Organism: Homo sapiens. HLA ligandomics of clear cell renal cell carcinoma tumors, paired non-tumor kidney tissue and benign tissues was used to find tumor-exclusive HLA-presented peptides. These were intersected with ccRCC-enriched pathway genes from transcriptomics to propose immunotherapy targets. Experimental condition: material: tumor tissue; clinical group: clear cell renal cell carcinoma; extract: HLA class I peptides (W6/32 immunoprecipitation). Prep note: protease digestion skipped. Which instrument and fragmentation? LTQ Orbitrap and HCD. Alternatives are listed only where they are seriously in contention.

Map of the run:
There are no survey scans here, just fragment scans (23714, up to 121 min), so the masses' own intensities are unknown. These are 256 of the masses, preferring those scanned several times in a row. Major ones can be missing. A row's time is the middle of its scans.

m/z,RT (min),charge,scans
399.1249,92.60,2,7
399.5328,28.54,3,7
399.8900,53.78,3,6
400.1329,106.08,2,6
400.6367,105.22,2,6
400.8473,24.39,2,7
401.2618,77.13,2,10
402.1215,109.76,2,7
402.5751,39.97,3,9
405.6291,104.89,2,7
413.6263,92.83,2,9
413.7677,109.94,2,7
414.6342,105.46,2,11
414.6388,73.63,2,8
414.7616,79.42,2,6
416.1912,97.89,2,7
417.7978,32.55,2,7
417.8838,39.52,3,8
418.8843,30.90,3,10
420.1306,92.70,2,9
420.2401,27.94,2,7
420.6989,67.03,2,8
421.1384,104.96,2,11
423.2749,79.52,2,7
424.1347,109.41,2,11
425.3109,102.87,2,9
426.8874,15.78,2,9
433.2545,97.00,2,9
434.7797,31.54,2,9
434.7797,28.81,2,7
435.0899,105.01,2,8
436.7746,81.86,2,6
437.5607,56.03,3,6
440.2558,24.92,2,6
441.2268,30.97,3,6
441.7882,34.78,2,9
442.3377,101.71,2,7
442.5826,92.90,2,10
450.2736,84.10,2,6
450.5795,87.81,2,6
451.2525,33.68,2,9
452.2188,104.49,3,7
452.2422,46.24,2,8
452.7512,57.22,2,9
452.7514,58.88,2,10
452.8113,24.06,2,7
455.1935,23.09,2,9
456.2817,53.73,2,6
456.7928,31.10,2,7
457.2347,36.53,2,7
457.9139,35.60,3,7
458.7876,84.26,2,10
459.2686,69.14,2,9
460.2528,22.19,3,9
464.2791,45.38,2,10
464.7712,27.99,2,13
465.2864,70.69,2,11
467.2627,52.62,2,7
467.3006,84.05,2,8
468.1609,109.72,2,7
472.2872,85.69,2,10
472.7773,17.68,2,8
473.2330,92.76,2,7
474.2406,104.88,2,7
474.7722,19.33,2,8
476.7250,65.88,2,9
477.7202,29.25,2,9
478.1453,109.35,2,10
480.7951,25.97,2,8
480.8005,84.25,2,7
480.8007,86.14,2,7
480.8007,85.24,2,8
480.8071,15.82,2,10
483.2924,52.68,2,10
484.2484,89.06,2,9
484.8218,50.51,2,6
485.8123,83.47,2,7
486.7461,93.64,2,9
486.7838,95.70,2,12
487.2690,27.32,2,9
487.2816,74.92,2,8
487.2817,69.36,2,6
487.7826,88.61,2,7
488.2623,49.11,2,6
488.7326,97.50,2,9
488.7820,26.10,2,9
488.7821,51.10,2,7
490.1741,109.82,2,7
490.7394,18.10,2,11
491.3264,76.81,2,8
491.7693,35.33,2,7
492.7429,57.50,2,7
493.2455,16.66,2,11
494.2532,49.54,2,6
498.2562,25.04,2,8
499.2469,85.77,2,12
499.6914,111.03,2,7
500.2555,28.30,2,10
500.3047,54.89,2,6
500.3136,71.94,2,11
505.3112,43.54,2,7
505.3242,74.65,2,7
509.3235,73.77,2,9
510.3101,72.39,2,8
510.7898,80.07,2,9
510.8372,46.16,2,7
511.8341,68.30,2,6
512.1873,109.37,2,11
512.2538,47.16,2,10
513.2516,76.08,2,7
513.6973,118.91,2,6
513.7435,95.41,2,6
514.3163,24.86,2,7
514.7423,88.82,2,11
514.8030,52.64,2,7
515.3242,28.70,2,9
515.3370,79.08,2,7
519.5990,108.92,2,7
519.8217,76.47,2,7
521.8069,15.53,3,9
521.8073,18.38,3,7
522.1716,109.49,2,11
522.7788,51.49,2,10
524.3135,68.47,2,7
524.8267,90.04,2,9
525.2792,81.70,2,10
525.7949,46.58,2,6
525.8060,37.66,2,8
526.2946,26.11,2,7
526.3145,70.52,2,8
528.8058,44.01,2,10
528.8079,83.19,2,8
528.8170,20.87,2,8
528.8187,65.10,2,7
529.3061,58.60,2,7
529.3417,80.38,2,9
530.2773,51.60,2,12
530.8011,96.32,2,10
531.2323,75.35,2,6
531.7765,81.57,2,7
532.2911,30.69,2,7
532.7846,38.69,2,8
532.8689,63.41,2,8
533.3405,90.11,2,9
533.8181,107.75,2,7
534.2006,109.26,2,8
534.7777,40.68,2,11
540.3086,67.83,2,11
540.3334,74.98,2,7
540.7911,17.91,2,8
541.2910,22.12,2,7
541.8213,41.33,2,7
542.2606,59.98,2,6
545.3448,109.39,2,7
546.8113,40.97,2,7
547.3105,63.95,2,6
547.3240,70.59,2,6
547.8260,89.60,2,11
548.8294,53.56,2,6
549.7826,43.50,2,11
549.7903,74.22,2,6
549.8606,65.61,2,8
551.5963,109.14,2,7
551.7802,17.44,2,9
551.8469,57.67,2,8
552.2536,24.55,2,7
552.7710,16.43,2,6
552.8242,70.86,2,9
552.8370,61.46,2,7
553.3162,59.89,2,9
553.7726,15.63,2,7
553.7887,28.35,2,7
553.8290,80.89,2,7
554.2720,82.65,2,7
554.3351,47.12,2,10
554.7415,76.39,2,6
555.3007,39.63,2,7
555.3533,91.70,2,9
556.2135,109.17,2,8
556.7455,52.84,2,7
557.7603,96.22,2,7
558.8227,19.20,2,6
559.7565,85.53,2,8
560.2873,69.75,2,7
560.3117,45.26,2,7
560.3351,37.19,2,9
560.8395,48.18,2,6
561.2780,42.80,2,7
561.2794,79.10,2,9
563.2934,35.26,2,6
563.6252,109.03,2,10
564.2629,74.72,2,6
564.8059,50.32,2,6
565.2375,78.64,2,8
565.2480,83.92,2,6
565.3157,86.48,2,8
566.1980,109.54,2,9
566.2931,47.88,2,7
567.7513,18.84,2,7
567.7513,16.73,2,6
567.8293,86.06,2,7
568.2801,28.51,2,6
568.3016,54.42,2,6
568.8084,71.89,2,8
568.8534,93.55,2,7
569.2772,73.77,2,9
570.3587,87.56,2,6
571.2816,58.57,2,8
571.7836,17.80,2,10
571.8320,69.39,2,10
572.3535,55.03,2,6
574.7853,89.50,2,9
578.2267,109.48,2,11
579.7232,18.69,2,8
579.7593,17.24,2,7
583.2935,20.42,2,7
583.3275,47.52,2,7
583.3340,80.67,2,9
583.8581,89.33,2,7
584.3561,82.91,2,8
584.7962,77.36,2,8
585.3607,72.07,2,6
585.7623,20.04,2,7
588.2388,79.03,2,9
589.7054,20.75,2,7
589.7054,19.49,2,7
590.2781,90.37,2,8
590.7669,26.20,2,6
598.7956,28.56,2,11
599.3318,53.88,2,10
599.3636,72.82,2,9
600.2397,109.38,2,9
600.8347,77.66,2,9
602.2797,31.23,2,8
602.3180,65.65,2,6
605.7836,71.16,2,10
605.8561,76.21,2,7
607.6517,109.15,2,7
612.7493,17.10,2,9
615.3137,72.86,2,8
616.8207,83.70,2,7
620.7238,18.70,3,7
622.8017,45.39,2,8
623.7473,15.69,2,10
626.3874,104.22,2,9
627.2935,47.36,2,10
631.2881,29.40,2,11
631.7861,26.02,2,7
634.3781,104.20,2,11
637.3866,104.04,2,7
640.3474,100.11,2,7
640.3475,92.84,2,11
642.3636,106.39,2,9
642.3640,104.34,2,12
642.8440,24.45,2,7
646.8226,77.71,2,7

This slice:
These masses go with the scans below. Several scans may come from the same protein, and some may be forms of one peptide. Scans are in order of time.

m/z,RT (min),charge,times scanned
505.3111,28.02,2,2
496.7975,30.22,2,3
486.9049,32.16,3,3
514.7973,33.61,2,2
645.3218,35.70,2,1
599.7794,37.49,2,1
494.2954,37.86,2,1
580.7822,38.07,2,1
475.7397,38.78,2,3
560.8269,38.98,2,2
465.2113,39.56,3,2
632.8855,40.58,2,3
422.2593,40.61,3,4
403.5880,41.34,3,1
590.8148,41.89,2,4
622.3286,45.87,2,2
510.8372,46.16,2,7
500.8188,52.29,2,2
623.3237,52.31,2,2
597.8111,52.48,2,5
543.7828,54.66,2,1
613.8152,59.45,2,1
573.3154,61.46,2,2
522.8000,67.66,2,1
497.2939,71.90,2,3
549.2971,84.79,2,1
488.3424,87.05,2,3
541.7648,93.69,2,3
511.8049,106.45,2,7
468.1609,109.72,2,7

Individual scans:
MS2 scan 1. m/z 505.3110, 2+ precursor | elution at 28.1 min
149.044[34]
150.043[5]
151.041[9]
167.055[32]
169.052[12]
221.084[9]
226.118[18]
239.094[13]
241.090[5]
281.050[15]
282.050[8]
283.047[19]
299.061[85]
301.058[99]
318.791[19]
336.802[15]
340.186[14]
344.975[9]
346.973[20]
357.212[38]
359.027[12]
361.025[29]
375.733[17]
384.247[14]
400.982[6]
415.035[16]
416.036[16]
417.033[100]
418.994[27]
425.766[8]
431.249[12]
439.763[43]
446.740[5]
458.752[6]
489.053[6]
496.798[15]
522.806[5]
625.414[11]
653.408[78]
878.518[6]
Sequence: KRLSPAPQL
How sure: highly likely, 90%
Assigned peaks: y3-NH3 340.19, y3 357.21, b7^2 375.73, b8-NH3^2 431.25, b8^2 439.76, prec-NH3^2 496.80, a6 625.41, b6 653.41, b8 878.52

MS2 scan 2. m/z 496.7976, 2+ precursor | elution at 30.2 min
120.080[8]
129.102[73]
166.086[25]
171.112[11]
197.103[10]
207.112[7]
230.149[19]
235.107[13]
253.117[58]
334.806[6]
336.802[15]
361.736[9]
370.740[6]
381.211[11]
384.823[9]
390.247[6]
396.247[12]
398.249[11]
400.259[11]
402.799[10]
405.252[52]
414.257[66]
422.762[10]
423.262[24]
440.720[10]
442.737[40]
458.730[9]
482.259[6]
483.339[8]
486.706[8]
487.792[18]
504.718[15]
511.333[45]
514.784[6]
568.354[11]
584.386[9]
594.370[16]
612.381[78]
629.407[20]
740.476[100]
Sequence: GRAIITKSF
How sure: almost certain, 99%
Assigned peaks: immonium F 120.08, y1 166.09, b2-NH3 197.10, internal TK 230.15, y2-H2O 235.11, y2 253.12, b7-H2O^2 361.74, b7^2 370.74, y3 381.21, b4 398.25, b8-H2O^2 405.25, b8^2 414.26, y4 482.26, a5 483.34, prec-H2O^2 487.79, b5 511.33, a6 584.39, b6-H2O 594.37, b6 612.38, b7 740.48

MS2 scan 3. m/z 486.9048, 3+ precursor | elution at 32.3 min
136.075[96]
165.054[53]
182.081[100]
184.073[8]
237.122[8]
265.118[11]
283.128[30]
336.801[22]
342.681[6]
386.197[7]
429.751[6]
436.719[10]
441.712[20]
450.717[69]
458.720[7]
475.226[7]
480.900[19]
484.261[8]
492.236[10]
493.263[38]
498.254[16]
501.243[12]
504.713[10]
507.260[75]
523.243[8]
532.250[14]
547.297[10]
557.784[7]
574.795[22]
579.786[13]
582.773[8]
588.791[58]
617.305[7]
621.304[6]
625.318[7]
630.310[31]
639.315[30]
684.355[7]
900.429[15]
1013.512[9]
Sequence: KRFDHSEIYTY
How sure: almost certain, 99%
Assigned peaks: immonium Y 136.08, y1 182.08, y2-H2O 265.12, y2 283.13, b5^2 342.68, b6^2 386.20, b7-H2O^2 441.71, b7^2 450.72, prec-H2O^3 480.90, b8-H2O^2 498.25, b8^2 507.26, b4 547.30, b9-H2O^2 579.79, b9^2 588.79, b10-H2O^2 630.31, b10^2 639.32, b5 684.36, b7 900.43, b8 1013.51

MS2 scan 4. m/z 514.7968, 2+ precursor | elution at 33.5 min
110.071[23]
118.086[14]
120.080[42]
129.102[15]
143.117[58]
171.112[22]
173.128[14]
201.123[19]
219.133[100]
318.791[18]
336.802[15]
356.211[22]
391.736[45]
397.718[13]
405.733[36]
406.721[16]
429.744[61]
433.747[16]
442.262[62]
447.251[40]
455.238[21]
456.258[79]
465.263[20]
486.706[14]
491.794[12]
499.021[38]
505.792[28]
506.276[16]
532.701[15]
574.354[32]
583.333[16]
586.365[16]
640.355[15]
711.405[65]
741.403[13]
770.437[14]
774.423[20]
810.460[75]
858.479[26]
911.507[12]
Sequence: GLFHKQVTV
How sure: almost certain, 99%
Assigned peaks: immonium H 110.07, y1 118.09, immonium F 120.08, a2 143.12, b2 171.11, y2-H2O 201.12, y2 219.13, y6^2 356.21, b7^2 405.73, y7^2 429.74, b8-H2O^2 447.25, b4 455.24, b8^2 456.26, prec-H2O^2 505.79, y5 574.35, b5 583.33, b7 810.46, y7 858.48, b8 911.51

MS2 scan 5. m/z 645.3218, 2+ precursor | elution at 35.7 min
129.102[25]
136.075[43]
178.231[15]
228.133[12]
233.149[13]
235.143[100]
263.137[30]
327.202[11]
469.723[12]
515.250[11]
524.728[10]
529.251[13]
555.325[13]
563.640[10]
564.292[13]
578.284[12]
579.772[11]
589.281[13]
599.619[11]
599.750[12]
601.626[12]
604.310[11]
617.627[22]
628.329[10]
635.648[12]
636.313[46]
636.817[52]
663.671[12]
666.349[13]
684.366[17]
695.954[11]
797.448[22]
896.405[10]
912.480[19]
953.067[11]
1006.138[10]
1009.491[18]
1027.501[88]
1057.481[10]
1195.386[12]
Sequence: YVDDIEKGHTL
How sure: almost certain, 99%
Assigned peaks: immonium Y 136.08, y2 233.15, a2 235.14, b2 263.14, b9^2 529.25, y5 555.33, b10^2 579.77, prec-H2O^2 636.31, prec-NH3^2 636.82, y6-H2O 666.35, y6 684.37, y7 797.45, y8 912.48, y9-H2O 1009.49, y9 1027.50, b9 1057.48

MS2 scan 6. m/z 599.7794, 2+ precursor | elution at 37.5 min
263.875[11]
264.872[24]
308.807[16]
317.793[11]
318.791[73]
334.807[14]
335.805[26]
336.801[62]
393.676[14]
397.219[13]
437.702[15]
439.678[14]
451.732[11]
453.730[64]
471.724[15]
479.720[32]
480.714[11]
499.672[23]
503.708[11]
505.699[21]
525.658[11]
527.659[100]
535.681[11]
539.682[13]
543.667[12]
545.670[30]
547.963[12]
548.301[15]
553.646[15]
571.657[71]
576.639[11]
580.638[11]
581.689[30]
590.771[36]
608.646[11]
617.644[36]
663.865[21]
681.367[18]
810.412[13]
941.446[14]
Sequence: QEMEGNLHQL
How sure: highly likely, 90%
Assigned peaks: y3 397.22, prec-H2O^2 590.77, y6 681.37, y7 810.41, y8 941.45

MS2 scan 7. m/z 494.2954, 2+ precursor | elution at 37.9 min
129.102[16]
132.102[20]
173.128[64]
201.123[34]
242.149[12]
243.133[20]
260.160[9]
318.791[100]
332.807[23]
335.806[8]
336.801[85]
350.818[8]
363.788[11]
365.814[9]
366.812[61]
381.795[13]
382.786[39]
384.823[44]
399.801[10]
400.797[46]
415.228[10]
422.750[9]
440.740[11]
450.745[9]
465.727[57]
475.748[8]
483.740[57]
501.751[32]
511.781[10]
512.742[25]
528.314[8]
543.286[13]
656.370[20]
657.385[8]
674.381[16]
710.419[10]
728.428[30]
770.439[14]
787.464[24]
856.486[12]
Sequence: SLIKQSAQL
How sure: almost certain, 99%
Assigned peaks: y1 132.10, a2 173.13, b2 201.12, y2-H2O 242.15, y2-NH3 243.13, y2 260.16, internal KQSA 415.23, y6-H2O 656.37, b6 657.39, y6 674.38, b7-H2O 710.42, b7 728.43, y7-NH3 770.44, y7 787.46, b8 856.49

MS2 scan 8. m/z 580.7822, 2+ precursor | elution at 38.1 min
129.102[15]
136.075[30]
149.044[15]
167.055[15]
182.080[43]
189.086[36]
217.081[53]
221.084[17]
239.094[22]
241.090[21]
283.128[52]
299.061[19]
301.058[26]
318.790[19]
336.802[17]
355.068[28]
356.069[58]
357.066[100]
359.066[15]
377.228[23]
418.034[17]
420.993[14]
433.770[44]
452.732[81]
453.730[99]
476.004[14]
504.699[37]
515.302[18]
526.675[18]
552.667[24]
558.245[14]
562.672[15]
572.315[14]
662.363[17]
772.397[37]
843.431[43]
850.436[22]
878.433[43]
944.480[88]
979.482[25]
Sequence: SETAGRYITY
How sure: almost certain, 99%
Assigned peaks: immonium Y 136.08, y1 182.08, a2 189.09, b2 217.08, y2 283.13, y6 772.40, y7 843.43, a8 850.44, b8 878.43, y8 944.48, b9 979.48

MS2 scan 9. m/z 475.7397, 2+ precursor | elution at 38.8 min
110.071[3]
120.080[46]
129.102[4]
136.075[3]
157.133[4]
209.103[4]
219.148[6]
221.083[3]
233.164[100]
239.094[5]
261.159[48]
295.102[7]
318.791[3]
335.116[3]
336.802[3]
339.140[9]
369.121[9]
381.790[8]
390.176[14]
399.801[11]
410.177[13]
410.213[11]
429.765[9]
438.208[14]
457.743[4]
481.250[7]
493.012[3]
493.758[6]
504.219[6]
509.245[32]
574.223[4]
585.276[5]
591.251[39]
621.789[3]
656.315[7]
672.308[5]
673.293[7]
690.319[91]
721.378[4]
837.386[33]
Sequence: LFVSNHAY
How sure: almost certain, 99%
Assigned peaks: immonium H 110.07, immonium F 120.08, immonium Y 136.08, internal HA 209.10, a2 233.16, b2 261.16, internal SNH 339.14, y3 390.18, internal SNHA 410.18, internal VSNH 438.21, y4 504.22, y5-NH3 574.22, y5 591.25, y6-H2O 672.31, y6-NH3 673.29, y6 690.32, y7 837.39

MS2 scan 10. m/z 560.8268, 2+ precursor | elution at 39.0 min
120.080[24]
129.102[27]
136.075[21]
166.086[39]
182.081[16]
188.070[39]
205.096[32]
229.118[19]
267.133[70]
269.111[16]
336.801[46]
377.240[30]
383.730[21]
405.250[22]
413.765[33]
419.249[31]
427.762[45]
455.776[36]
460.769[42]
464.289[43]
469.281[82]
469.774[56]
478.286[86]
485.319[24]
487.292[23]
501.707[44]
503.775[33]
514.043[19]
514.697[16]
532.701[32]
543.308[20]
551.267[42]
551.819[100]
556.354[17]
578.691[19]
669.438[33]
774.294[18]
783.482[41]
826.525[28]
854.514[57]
Sequence: SRLKALNATF
How sure: almost certain, 99%
Assigned peaks: immonium F 120.08, y1 166.09, y2 267.13, b7-NH3^2 383.73, b8-NH3^2 419.25, b8^2 427.76, b9-H2O^2 469.28, b9-NH3^2 469.77, b9^2 478.29, b4 485.32, prec-H2O^2 551.82, b5 556.35, b6 669.44, b7 783.48, a8 826.53, b8 854.51

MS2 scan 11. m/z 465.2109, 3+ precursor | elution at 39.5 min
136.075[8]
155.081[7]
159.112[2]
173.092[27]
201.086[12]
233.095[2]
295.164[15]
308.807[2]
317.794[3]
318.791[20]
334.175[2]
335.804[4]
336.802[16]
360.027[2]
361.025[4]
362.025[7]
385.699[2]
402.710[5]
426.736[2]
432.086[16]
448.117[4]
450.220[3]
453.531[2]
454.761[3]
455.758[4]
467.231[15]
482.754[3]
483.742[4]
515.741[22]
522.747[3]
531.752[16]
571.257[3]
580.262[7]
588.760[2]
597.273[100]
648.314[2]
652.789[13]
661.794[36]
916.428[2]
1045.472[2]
Sequence: AEMEERFYRY
How sure: almost certain, 99%
Assigned peaks: immonium Y 136.08, a2 173.09, b2 201.09, y5^2 402.71, y6^2 467.23, y7-H2O^2 522.75, y7^2 531.75, y8-NH3^2 588.76, y8^2 597.27, y4 648.31, y9-H2O^2 652.79, y9^2 661.79, y6-NH3 916.43, y7-NH3 1045.47

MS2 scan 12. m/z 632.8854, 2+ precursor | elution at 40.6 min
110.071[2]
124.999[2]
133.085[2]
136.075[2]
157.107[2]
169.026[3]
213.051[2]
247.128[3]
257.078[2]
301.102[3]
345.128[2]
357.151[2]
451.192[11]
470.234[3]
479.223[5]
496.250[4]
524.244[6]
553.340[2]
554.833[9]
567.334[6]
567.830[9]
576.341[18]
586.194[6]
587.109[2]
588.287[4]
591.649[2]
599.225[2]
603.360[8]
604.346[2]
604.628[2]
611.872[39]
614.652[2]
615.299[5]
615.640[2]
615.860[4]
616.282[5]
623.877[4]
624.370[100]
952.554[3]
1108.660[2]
Sequence: RRFYRQLLL
How sure: highly likely, 85%
Could also be: something else (less likely, 15%)
Assigned peaks: immonium Y 136.08, y8^2 554.83, b8^2 567.33, prec-H2O^2 623.88, prec-NH3^2 624.37, y7 952.55, y8 1108.66

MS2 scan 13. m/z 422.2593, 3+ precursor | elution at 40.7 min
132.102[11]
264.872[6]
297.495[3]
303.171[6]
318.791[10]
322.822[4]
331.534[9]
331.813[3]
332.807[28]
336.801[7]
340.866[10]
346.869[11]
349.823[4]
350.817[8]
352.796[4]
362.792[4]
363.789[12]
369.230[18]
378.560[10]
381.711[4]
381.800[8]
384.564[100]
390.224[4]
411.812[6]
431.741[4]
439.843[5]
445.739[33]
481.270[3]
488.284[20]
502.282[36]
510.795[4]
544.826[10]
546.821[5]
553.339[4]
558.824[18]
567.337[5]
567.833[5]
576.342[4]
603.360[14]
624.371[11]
Sequence: RRFYRQLLL
How sure: highly likely, 90%
Assigned peaks: y1 132.10, b4-H2O^2 303.17, b5-NH3^2 381.71, b5^2 390.22, b6-NH3^2 445.74, b7-NH3^2 502.28, b7^2 510.80, b8-NH3^2 558.82, b8^2 567.34, b8^2 13C 567.83

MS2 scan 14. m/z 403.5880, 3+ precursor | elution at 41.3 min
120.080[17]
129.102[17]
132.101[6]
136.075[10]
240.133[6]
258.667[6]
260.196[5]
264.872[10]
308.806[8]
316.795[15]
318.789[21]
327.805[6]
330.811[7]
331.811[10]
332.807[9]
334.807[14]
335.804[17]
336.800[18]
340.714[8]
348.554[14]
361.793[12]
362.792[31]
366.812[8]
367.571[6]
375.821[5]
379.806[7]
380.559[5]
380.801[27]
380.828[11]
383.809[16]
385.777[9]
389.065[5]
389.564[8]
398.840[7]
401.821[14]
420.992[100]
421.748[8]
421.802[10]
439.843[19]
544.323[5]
Sequence: KRYLFIQKL
How sure: highly likely, 90%
Assigned peaks: immonium F 120.08, y1 132.10, immonium Y 136.08, y2 260.20, b4-NH3 544.32

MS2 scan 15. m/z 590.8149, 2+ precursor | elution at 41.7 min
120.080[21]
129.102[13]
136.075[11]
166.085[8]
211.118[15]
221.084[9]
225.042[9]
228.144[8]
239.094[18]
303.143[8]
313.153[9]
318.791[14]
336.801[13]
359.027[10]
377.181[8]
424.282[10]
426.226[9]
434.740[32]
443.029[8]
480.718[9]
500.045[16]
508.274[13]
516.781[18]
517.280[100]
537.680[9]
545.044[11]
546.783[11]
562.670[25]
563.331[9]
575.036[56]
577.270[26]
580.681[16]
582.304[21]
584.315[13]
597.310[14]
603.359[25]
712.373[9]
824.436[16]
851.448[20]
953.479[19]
Sequence: ARENIQRFF
How sure: almost certain, 99%
Assigned peaks: immonium F 120.08, y1 166.09, b2-NH3 211.12, b2 228.14, y2 313.15, b7-NH3^2 426.23, b7^2 434.74, b8^2 508.27, y8-NH3^2 546.78, prec-NH3^2 582.30, b5 584.32, y4 597.31, b6 712.37, y6 824.44, b7-NH3 851.45, y7 953.48

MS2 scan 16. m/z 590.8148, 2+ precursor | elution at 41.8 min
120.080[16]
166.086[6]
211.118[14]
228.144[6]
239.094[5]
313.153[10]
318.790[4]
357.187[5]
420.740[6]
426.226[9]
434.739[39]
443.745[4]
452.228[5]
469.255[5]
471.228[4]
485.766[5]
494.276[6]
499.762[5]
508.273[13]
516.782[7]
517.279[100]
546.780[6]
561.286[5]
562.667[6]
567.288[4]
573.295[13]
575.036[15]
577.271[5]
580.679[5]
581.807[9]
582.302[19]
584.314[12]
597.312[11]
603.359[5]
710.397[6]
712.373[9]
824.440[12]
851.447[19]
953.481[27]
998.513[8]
Same precursor as scan 15 and at about the same time. Shared peaks include scan 15's b6, b7^2, b8^2, y1, y2, y4, y6 and y7.
Sequence: ARENIQRFF
How sure: almost certain, 99%
Assigned peaks: immonium F 120.08, y1 166.09, b2-NH3 211.12, b2 228.14, y2 313.15, b3 357.19, b7-NH3^2 426.23, b7^2 434.74, y3-NH3 452.23, y3 469.26, b4 471.23, b8-NH3^2 499.76, b8^2 508.27, y8-NH3^2 546.78, b5-NH3 567.29, prec-H2O^2 581.81, prec-NH3^2 582.30, b5 584.31, y4 597.31, y5 710.40, b6 712.37, y6 824.44, b7-NH3 851.45, y7 953.48, b8-NH3 998.51

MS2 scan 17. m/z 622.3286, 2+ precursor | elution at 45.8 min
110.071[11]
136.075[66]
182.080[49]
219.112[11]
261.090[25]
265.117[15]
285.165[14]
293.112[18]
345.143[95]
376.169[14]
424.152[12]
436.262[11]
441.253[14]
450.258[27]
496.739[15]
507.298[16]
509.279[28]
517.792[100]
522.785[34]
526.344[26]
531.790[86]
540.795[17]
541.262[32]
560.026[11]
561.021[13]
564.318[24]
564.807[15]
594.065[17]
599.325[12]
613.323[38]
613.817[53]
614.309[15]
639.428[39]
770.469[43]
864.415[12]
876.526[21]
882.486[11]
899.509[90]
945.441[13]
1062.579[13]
Sequence: QRLKIMEYY
How sure: almost certain, 99%
Assigned peaks: immonium Y 136.08, y1 182.08, internal ME 261.09, internal EY-CO 265.12, b2 285.17, internal EY 293.11, y2 345.14, internal MEY 424.15, b7-H2O^2 441.25, b7^2 450.26, b8-H2O^2 522.79, b4 526.34, b8^2 531.79, prec-H2O^2 613.32, prec-NH3^2 613.82, b5 639.43, b6 770.47, b7-NH3 882.49, b7 899.51, b8 1062.58

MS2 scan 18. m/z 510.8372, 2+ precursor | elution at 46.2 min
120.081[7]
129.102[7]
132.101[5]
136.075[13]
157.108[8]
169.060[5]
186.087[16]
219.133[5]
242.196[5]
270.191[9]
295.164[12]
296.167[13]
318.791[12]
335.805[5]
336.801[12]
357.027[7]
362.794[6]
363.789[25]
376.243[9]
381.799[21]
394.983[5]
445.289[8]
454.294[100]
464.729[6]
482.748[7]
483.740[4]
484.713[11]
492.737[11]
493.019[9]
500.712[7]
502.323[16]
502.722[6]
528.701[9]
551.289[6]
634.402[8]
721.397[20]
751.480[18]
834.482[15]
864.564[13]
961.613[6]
Sequence: none found

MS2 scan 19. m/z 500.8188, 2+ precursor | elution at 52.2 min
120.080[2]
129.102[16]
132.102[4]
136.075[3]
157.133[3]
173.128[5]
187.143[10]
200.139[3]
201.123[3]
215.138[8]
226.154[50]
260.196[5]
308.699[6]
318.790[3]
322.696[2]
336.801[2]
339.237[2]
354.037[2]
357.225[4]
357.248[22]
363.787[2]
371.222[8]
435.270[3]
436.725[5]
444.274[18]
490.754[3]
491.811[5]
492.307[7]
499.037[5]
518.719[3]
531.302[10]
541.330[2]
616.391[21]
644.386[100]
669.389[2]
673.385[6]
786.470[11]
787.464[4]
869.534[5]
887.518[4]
Sequence: GRIGFLPKI
How sure: almost certain, 99%
Assigned peaks: immonium F 120.08, y1 132.10, internal PK 226.15, y2 260.20, b6^2 322.70, y3-H2O 339.24, y3 357.25, b7^2 371.22, b8^2 435.27, prec-H2O^2 491.81, prec-NH3^2 492.31, b5 531.30, a6 616.39, b6 644.39, b8 869.53

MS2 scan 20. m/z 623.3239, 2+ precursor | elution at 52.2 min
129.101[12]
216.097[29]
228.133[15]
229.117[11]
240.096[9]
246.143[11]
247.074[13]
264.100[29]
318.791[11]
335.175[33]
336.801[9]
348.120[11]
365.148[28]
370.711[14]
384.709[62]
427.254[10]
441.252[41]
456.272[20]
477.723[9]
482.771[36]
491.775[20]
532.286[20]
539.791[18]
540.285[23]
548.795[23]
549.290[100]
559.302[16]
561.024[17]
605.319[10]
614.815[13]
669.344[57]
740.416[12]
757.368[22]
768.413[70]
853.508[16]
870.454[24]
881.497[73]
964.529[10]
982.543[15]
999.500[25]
Sequence: IRFDHVITNM
How sure: almost certain, 99%
Assigned peaks: internal TN 216.10, y2-NH3 247.07, y2 264.10, b5^2 335.18, y3-NH3 348.12, y3 365.15, b6^2 384.71, b7^2 441.25, b8-H2O^2 482.77, b8^2 491.78, b4 532.29, b9-H2O^2 539.79, b9-NH3^2 540.29, b9^2 548.80, b5 669.34, a6 740.42, b6 768.41, b7 881.50, b8-H2O 964.53, b8 982.54

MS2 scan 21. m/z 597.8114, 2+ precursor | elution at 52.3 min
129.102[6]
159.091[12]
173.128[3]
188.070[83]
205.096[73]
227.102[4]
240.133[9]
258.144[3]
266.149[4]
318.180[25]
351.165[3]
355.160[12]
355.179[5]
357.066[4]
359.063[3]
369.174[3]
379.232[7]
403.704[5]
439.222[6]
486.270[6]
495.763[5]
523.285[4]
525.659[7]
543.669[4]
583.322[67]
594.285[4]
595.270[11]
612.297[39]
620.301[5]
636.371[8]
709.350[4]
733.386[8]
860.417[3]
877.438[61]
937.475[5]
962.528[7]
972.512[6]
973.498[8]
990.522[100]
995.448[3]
Sequence: KEPEQPPALW
How sure: almost certain, 99%
Assigned peaks: immonium W 159.09, y1 205.10, internal EP 227.10, b2-H2O 240.13, b2 258.14, internal PPA 266.15, y2 318.18, internal PEQ 355.16, b6^2 355.18, internal PPAL 379.23, b7^2 403.70, b8^2 439.22, y4 486.27, b9^2 495.76, y5 583.32, b5-H2O 594.29, b5-NH3 595.27, b5 612.30, internal PEQPPA 620.30, b6 709.35, b8-NH3 860.42, b8 877.44, y8 937.48, a9 962.53, b9-H2O 972.51, b9-NH3 973.50, b9 990.52

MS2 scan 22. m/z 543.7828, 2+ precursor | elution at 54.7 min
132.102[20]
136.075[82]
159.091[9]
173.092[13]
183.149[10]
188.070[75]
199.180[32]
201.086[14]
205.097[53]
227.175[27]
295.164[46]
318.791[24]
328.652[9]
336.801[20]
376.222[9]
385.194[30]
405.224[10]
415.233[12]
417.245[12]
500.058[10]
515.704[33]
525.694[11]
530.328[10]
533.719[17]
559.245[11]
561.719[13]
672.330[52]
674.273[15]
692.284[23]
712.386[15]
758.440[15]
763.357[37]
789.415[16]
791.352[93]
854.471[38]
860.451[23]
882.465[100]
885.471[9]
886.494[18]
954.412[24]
Sequence: AESRDIPIW
How sure: almost certain, 99%
Assigned peaks: immonium W 159.09, a2 173.09, b2 201.09, y1 205.10, b7^2 385.19, y3 415.23, b5 559.25, b6 672.33, a8 854.47, b8 882.47

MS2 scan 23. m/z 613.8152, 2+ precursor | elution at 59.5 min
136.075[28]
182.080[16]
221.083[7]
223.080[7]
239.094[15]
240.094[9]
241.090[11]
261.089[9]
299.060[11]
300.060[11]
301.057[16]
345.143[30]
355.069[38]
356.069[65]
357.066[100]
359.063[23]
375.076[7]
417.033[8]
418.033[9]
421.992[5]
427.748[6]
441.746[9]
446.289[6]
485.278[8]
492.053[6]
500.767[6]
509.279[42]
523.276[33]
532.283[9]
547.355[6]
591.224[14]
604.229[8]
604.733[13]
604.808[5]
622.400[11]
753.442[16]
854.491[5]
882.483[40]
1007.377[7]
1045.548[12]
Relative to scan 17, the neutral mass is about 17.03 Da lighter. Recurring here: that scan's y1 and y2. Shifted by that mass, divided by the ion's charge: that scan's b5 to 622.40, b6 to 753.44, b7 to 882.48, b7^2 to 441.75, b8 to 1045.55.
Sequence: (-17.03)-QRLKIMEYY
How sure: almost certain, 99%
Assigned peaks: immonium Y 136.08, y1 182.08, y2 345.14, b7^2 441.75, b8^2 523.28, prec-H2O^2 604.81, b5 622.40, b6 753.44, a7 854.49, b7 882.48, b8 1045.55

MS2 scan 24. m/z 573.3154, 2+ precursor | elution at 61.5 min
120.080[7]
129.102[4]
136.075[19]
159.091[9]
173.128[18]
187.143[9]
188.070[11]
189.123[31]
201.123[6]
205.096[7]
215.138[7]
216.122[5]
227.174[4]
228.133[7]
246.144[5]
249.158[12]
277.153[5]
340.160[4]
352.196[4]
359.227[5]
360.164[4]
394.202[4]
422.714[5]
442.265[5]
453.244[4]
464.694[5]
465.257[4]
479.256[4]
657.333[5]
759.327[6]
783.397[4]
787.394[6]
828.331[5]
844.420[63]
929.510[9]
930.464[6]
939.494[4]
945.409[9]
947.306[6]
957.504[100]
Sequence: KLMDEVAGIVA
How sure: highly likely, 90%
Assigned peaks: y2 189.12, internal VAG 228.13, y4 359.23, b7^2 394.20, b8^2 422.71, b9^2 479.26, b7 787.39, b8 844.42, a9 929.51, b9-H2O 939.49, b9 957.50

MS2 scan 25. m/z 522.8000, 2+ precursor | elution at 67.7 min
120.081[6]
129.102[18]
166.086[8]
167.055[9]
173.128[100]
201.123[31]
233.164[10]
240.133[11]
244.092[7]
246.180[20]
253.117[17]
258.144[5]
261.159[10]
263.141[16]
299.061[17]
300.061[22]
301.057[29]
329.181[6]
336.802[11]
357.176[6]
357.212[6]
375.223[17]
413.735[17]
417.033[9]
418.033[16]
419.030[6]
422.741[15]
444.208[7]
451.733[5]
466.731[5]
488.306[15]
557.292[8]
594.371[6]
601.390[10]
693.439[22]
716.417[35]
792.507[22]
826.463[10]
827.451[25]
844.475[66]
Sequence: SLQDLIEKV
How sure: almost certain, 98%
Assigned peaks: a2 173.13, b2 201.12, internal EK-H2O 240.13, internal QD 244.09, y2 246.18, internal EK 258.14, b3 329.18, internal LQD 357.18, y3-H2O 357.21, y3 375.22, y7-H2O^2 413.74, y7^2 422.74, b4 444.21, y4 488.31, b5 557.29, y5 601.39, y6 716.42, y7-H2O 826.46, y7-NH3 827.45, y7 844.48

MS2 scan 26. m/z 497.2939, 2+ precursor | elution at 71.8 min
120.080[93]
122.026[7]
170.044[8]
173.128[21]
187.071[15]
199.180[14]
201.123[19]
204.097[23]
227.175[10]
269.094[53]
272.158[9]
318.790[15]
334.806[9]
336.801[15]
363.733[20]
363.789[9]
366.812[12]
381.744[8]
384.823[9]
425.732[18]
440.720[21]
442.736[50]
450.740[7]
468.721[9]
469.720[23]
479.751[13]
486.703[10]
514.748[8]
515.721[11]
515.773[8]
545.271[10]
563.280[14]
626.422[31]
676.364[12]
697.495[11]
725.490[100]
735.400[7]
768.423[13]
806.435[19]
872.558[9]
Sequence: KLLTGLVFC
How sure: highly likely, 90%
Assigned peaks: immonium F 120.08, y1 122.03, y2 269.09, internal LTG 272.16, b6 626.42, a7 697.50, b7 725.49, b8 872.56

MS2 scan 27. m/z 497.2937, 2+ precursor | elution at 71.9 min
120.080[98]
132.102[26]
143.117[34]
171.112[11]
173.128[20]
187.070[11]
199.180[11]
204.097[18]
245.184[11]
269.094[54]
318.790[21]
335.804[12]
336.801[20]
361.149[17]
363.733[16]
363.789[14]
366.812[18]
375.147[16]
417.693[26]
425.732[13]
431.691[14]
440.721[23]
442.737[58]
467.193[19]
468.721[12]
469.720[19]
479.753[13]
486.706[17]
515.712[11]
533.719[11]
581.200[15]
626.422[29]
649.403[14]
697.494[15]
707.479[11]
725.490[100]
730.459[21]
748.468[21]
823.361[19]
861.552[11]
Same precursor as scan 26 and at about the same time. Recurring here: that scan's b6, b7 and y2.
Sequence: KLLTGLVFC
How sure: highly likely, 90%
Assigned peaks: immonium F 120.08, y2 269.09, b6 626.42, a7 697.49, b7-H2O 707.48, b7 725.49

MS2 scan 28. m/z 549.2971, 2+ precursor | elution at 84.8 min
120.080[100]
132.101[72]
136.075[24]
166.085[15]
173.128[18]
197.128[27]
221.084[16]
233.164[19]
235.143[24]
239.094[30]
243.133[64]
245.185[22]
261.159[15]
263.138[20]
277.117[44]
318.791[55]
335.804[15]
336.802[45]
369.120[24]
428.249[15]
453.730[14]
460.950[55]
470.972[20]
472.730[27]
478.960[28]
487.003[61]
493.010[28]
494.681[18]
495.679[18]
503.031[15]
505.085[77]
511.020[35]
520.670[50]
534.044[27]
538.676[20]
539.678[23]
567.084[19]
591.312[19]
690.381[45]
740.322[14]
Sequence: YVISQVFEI
How sure: almost certain, 98%
Assigned peaks: immonium F 120.08, y1 132.10, immonium Y 136.08, a2 235.14, y2-H2O 243.13, b2 263.14, internal VISQ 428.25, b5 591.31, b6 690.38

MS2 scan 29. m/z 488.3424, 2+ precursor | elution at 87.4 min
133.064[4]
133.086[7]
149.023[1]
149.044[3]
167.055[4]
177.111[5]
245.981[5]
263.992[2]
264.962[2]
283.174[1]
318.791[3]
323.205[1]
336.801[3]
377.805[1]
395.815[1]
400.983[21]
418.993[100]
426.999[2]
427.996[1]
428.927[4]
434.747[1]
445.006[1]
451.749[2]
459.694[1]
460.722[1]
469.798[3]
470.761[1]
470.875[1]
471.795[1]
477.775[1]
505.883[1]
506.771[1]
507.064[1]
Sequence: none found

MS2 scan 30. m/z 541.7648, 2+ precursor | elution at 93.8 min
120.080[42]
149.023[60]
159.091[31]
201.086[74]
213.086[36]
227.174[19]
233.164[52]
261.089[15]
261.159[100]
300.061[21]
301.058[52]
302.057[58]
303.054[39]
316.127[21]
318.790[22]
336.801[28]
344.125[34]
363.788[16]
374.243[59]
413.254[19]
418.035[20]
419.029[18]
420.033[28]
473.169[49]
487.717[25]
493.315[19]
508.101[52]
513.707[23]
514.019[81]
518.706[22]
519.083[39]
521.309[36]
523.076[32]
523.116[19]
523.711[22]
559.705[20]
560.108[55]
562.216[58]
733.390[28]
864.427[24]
Sequence: FLLFPDMEA
How sure: almost certain, 99%
Assigned peaks: immonium F 120.08, y2-H2O 201.09, a2 233.16, b2 261.16, internal PDM 344.13, b3 374.24, internal PDME 473.17, a4 493.32, b4 521.31, y5 562.22, b6 733.39, b7 864.43

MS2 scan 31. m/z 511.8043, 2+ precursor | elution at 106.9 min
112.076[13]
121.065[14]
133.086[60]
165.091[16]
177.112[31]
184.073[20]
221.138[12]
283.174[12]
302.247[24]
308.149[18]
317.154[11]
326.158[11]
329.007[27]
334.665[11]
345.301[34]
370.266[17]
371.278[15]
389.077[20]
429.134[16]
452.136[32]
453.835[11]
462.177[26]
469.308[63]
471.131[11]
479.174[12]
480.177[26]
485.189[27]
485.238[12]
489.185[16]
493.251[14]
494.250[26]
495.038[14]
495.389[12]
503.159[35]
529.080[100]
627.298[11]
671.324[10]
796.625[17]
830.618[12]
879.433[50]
Sequence: not identified

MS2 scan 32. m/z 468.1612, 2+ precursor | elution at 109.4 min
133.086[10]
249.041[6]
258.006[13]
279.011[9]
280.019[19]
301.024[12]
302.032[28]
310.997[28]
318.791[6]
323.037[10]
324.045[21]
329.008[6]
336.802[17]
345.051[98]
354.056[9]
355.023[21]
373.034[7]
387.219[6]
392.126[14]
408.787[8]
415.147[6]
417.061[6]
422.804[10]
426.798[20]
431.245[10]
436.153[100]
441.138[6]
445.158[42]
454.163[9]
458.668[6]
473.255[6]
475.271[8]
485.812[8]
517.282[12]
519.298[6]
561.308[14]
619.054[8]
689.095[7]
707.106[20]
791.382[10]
Sequence: unassigned

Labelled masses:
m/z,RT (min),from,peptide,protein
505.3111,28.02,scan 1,KRLSPAPQL,SUN2
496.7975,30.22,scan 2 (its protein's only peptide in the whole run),GRAIITKSF,ACO2 (rests on one peptide)
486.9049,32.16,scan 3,KRFDHSEIYTY,MYO1B
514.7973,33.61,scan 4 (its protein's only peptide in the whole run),GLFHKQVTV,PDZD2 (rests on one peptide)
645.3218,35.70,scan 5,YVDDIEKGHTL,KANK2
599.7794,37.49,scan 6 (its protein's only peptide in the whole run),QEMEGNLHQL,PRICKLE2 (rests on one peptide)
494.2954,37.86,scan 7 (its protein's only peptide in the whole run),SLIKQSAQL,SYAP1 (rests on one peptide)
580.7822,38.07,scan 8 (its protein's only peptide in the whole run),SETAGRYITY,POLR2E (rests on one peptide)
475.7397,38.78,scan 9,LFVSNHAY,ALDOA
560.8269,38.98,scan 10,SRLKALNATF,SNX4
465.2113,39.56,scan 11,AEMEERFYRY,CHD4
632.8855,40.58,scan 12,RRFYRQLLL,ALDOA
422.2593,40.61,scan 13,RRFYRQLLL,ALDOA
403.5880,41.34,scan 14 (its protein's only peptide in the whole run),KRYLFIQKL,STK16 (rests on one peptide)
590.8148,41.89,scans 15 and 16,ARENIQRFF,SAA1
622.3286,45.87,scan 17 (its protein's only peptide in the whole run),QRLKIMEYY,ATP6V1E1 (or a close relative) (rests on one peptide)
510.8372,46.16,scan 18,unlabelled,-
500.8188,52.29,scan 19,GRIGFLPKI,ARHGEF12
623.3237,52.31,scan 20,IRFDHVITNM,C1QB
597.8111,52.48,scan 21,KEPEQPPALW,LPCAT1
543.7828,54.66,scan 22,AESRDIPIW,LPCAT1
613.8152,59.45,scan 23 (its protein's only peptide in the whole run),(-17.03)-QRLKIMEYY,ATP6V1E1 (or a close relative) (rests on one peptide)
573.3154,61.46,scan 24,KLMDEVAGIVA,ACOT7
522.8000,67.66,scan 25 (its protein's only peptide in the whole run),SLQDLIEKV,SEC31A (rests on one peptide)
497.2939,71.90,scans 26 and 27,KLLTGLVFC,SAA1 (or a close relative)
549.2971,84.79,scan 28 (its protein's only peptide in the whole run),YVISQVFEI,FAM3C (rests on one peptide)
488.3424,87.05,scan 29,unlabelled,-
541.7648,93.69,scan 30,FLLFPDMEA,C1QB
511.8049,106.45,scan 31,unlabelled,-
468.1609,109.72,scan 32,"probably an ethoxylated polymer, in a series 44.026 Da apart in neutral mass",-

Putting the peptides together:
- Scans 9, 12 and 13: 2 peptides of Fructose-bisphosphate aldolase A (ALDOA, P04075). These scans cover residues 56-64 and 357-364 of its 364 residues.
- Scans 15, 16, 26 and 27: 2 peptides of Serum amyloid A-1 protein (SAA1, P0DJI8). These scans cover residues 2-10 and 79-87 of its 122 residues. 1 of the peptides could also come from a close relative.
- Scans 20 and 30: 2 peptides of Complement C1q subcomponent subunit B (C1QB, P02746). These scans cover residues 140-149 and 245-253 of its 253 residues.
- Scans 21 and 22: 2 peptides of Lysophosphatidylcholine acyltransferase 1 (LPCAT1, Q8NF37). These scans cover residues 82-91 and 155-163 of its 534 residues.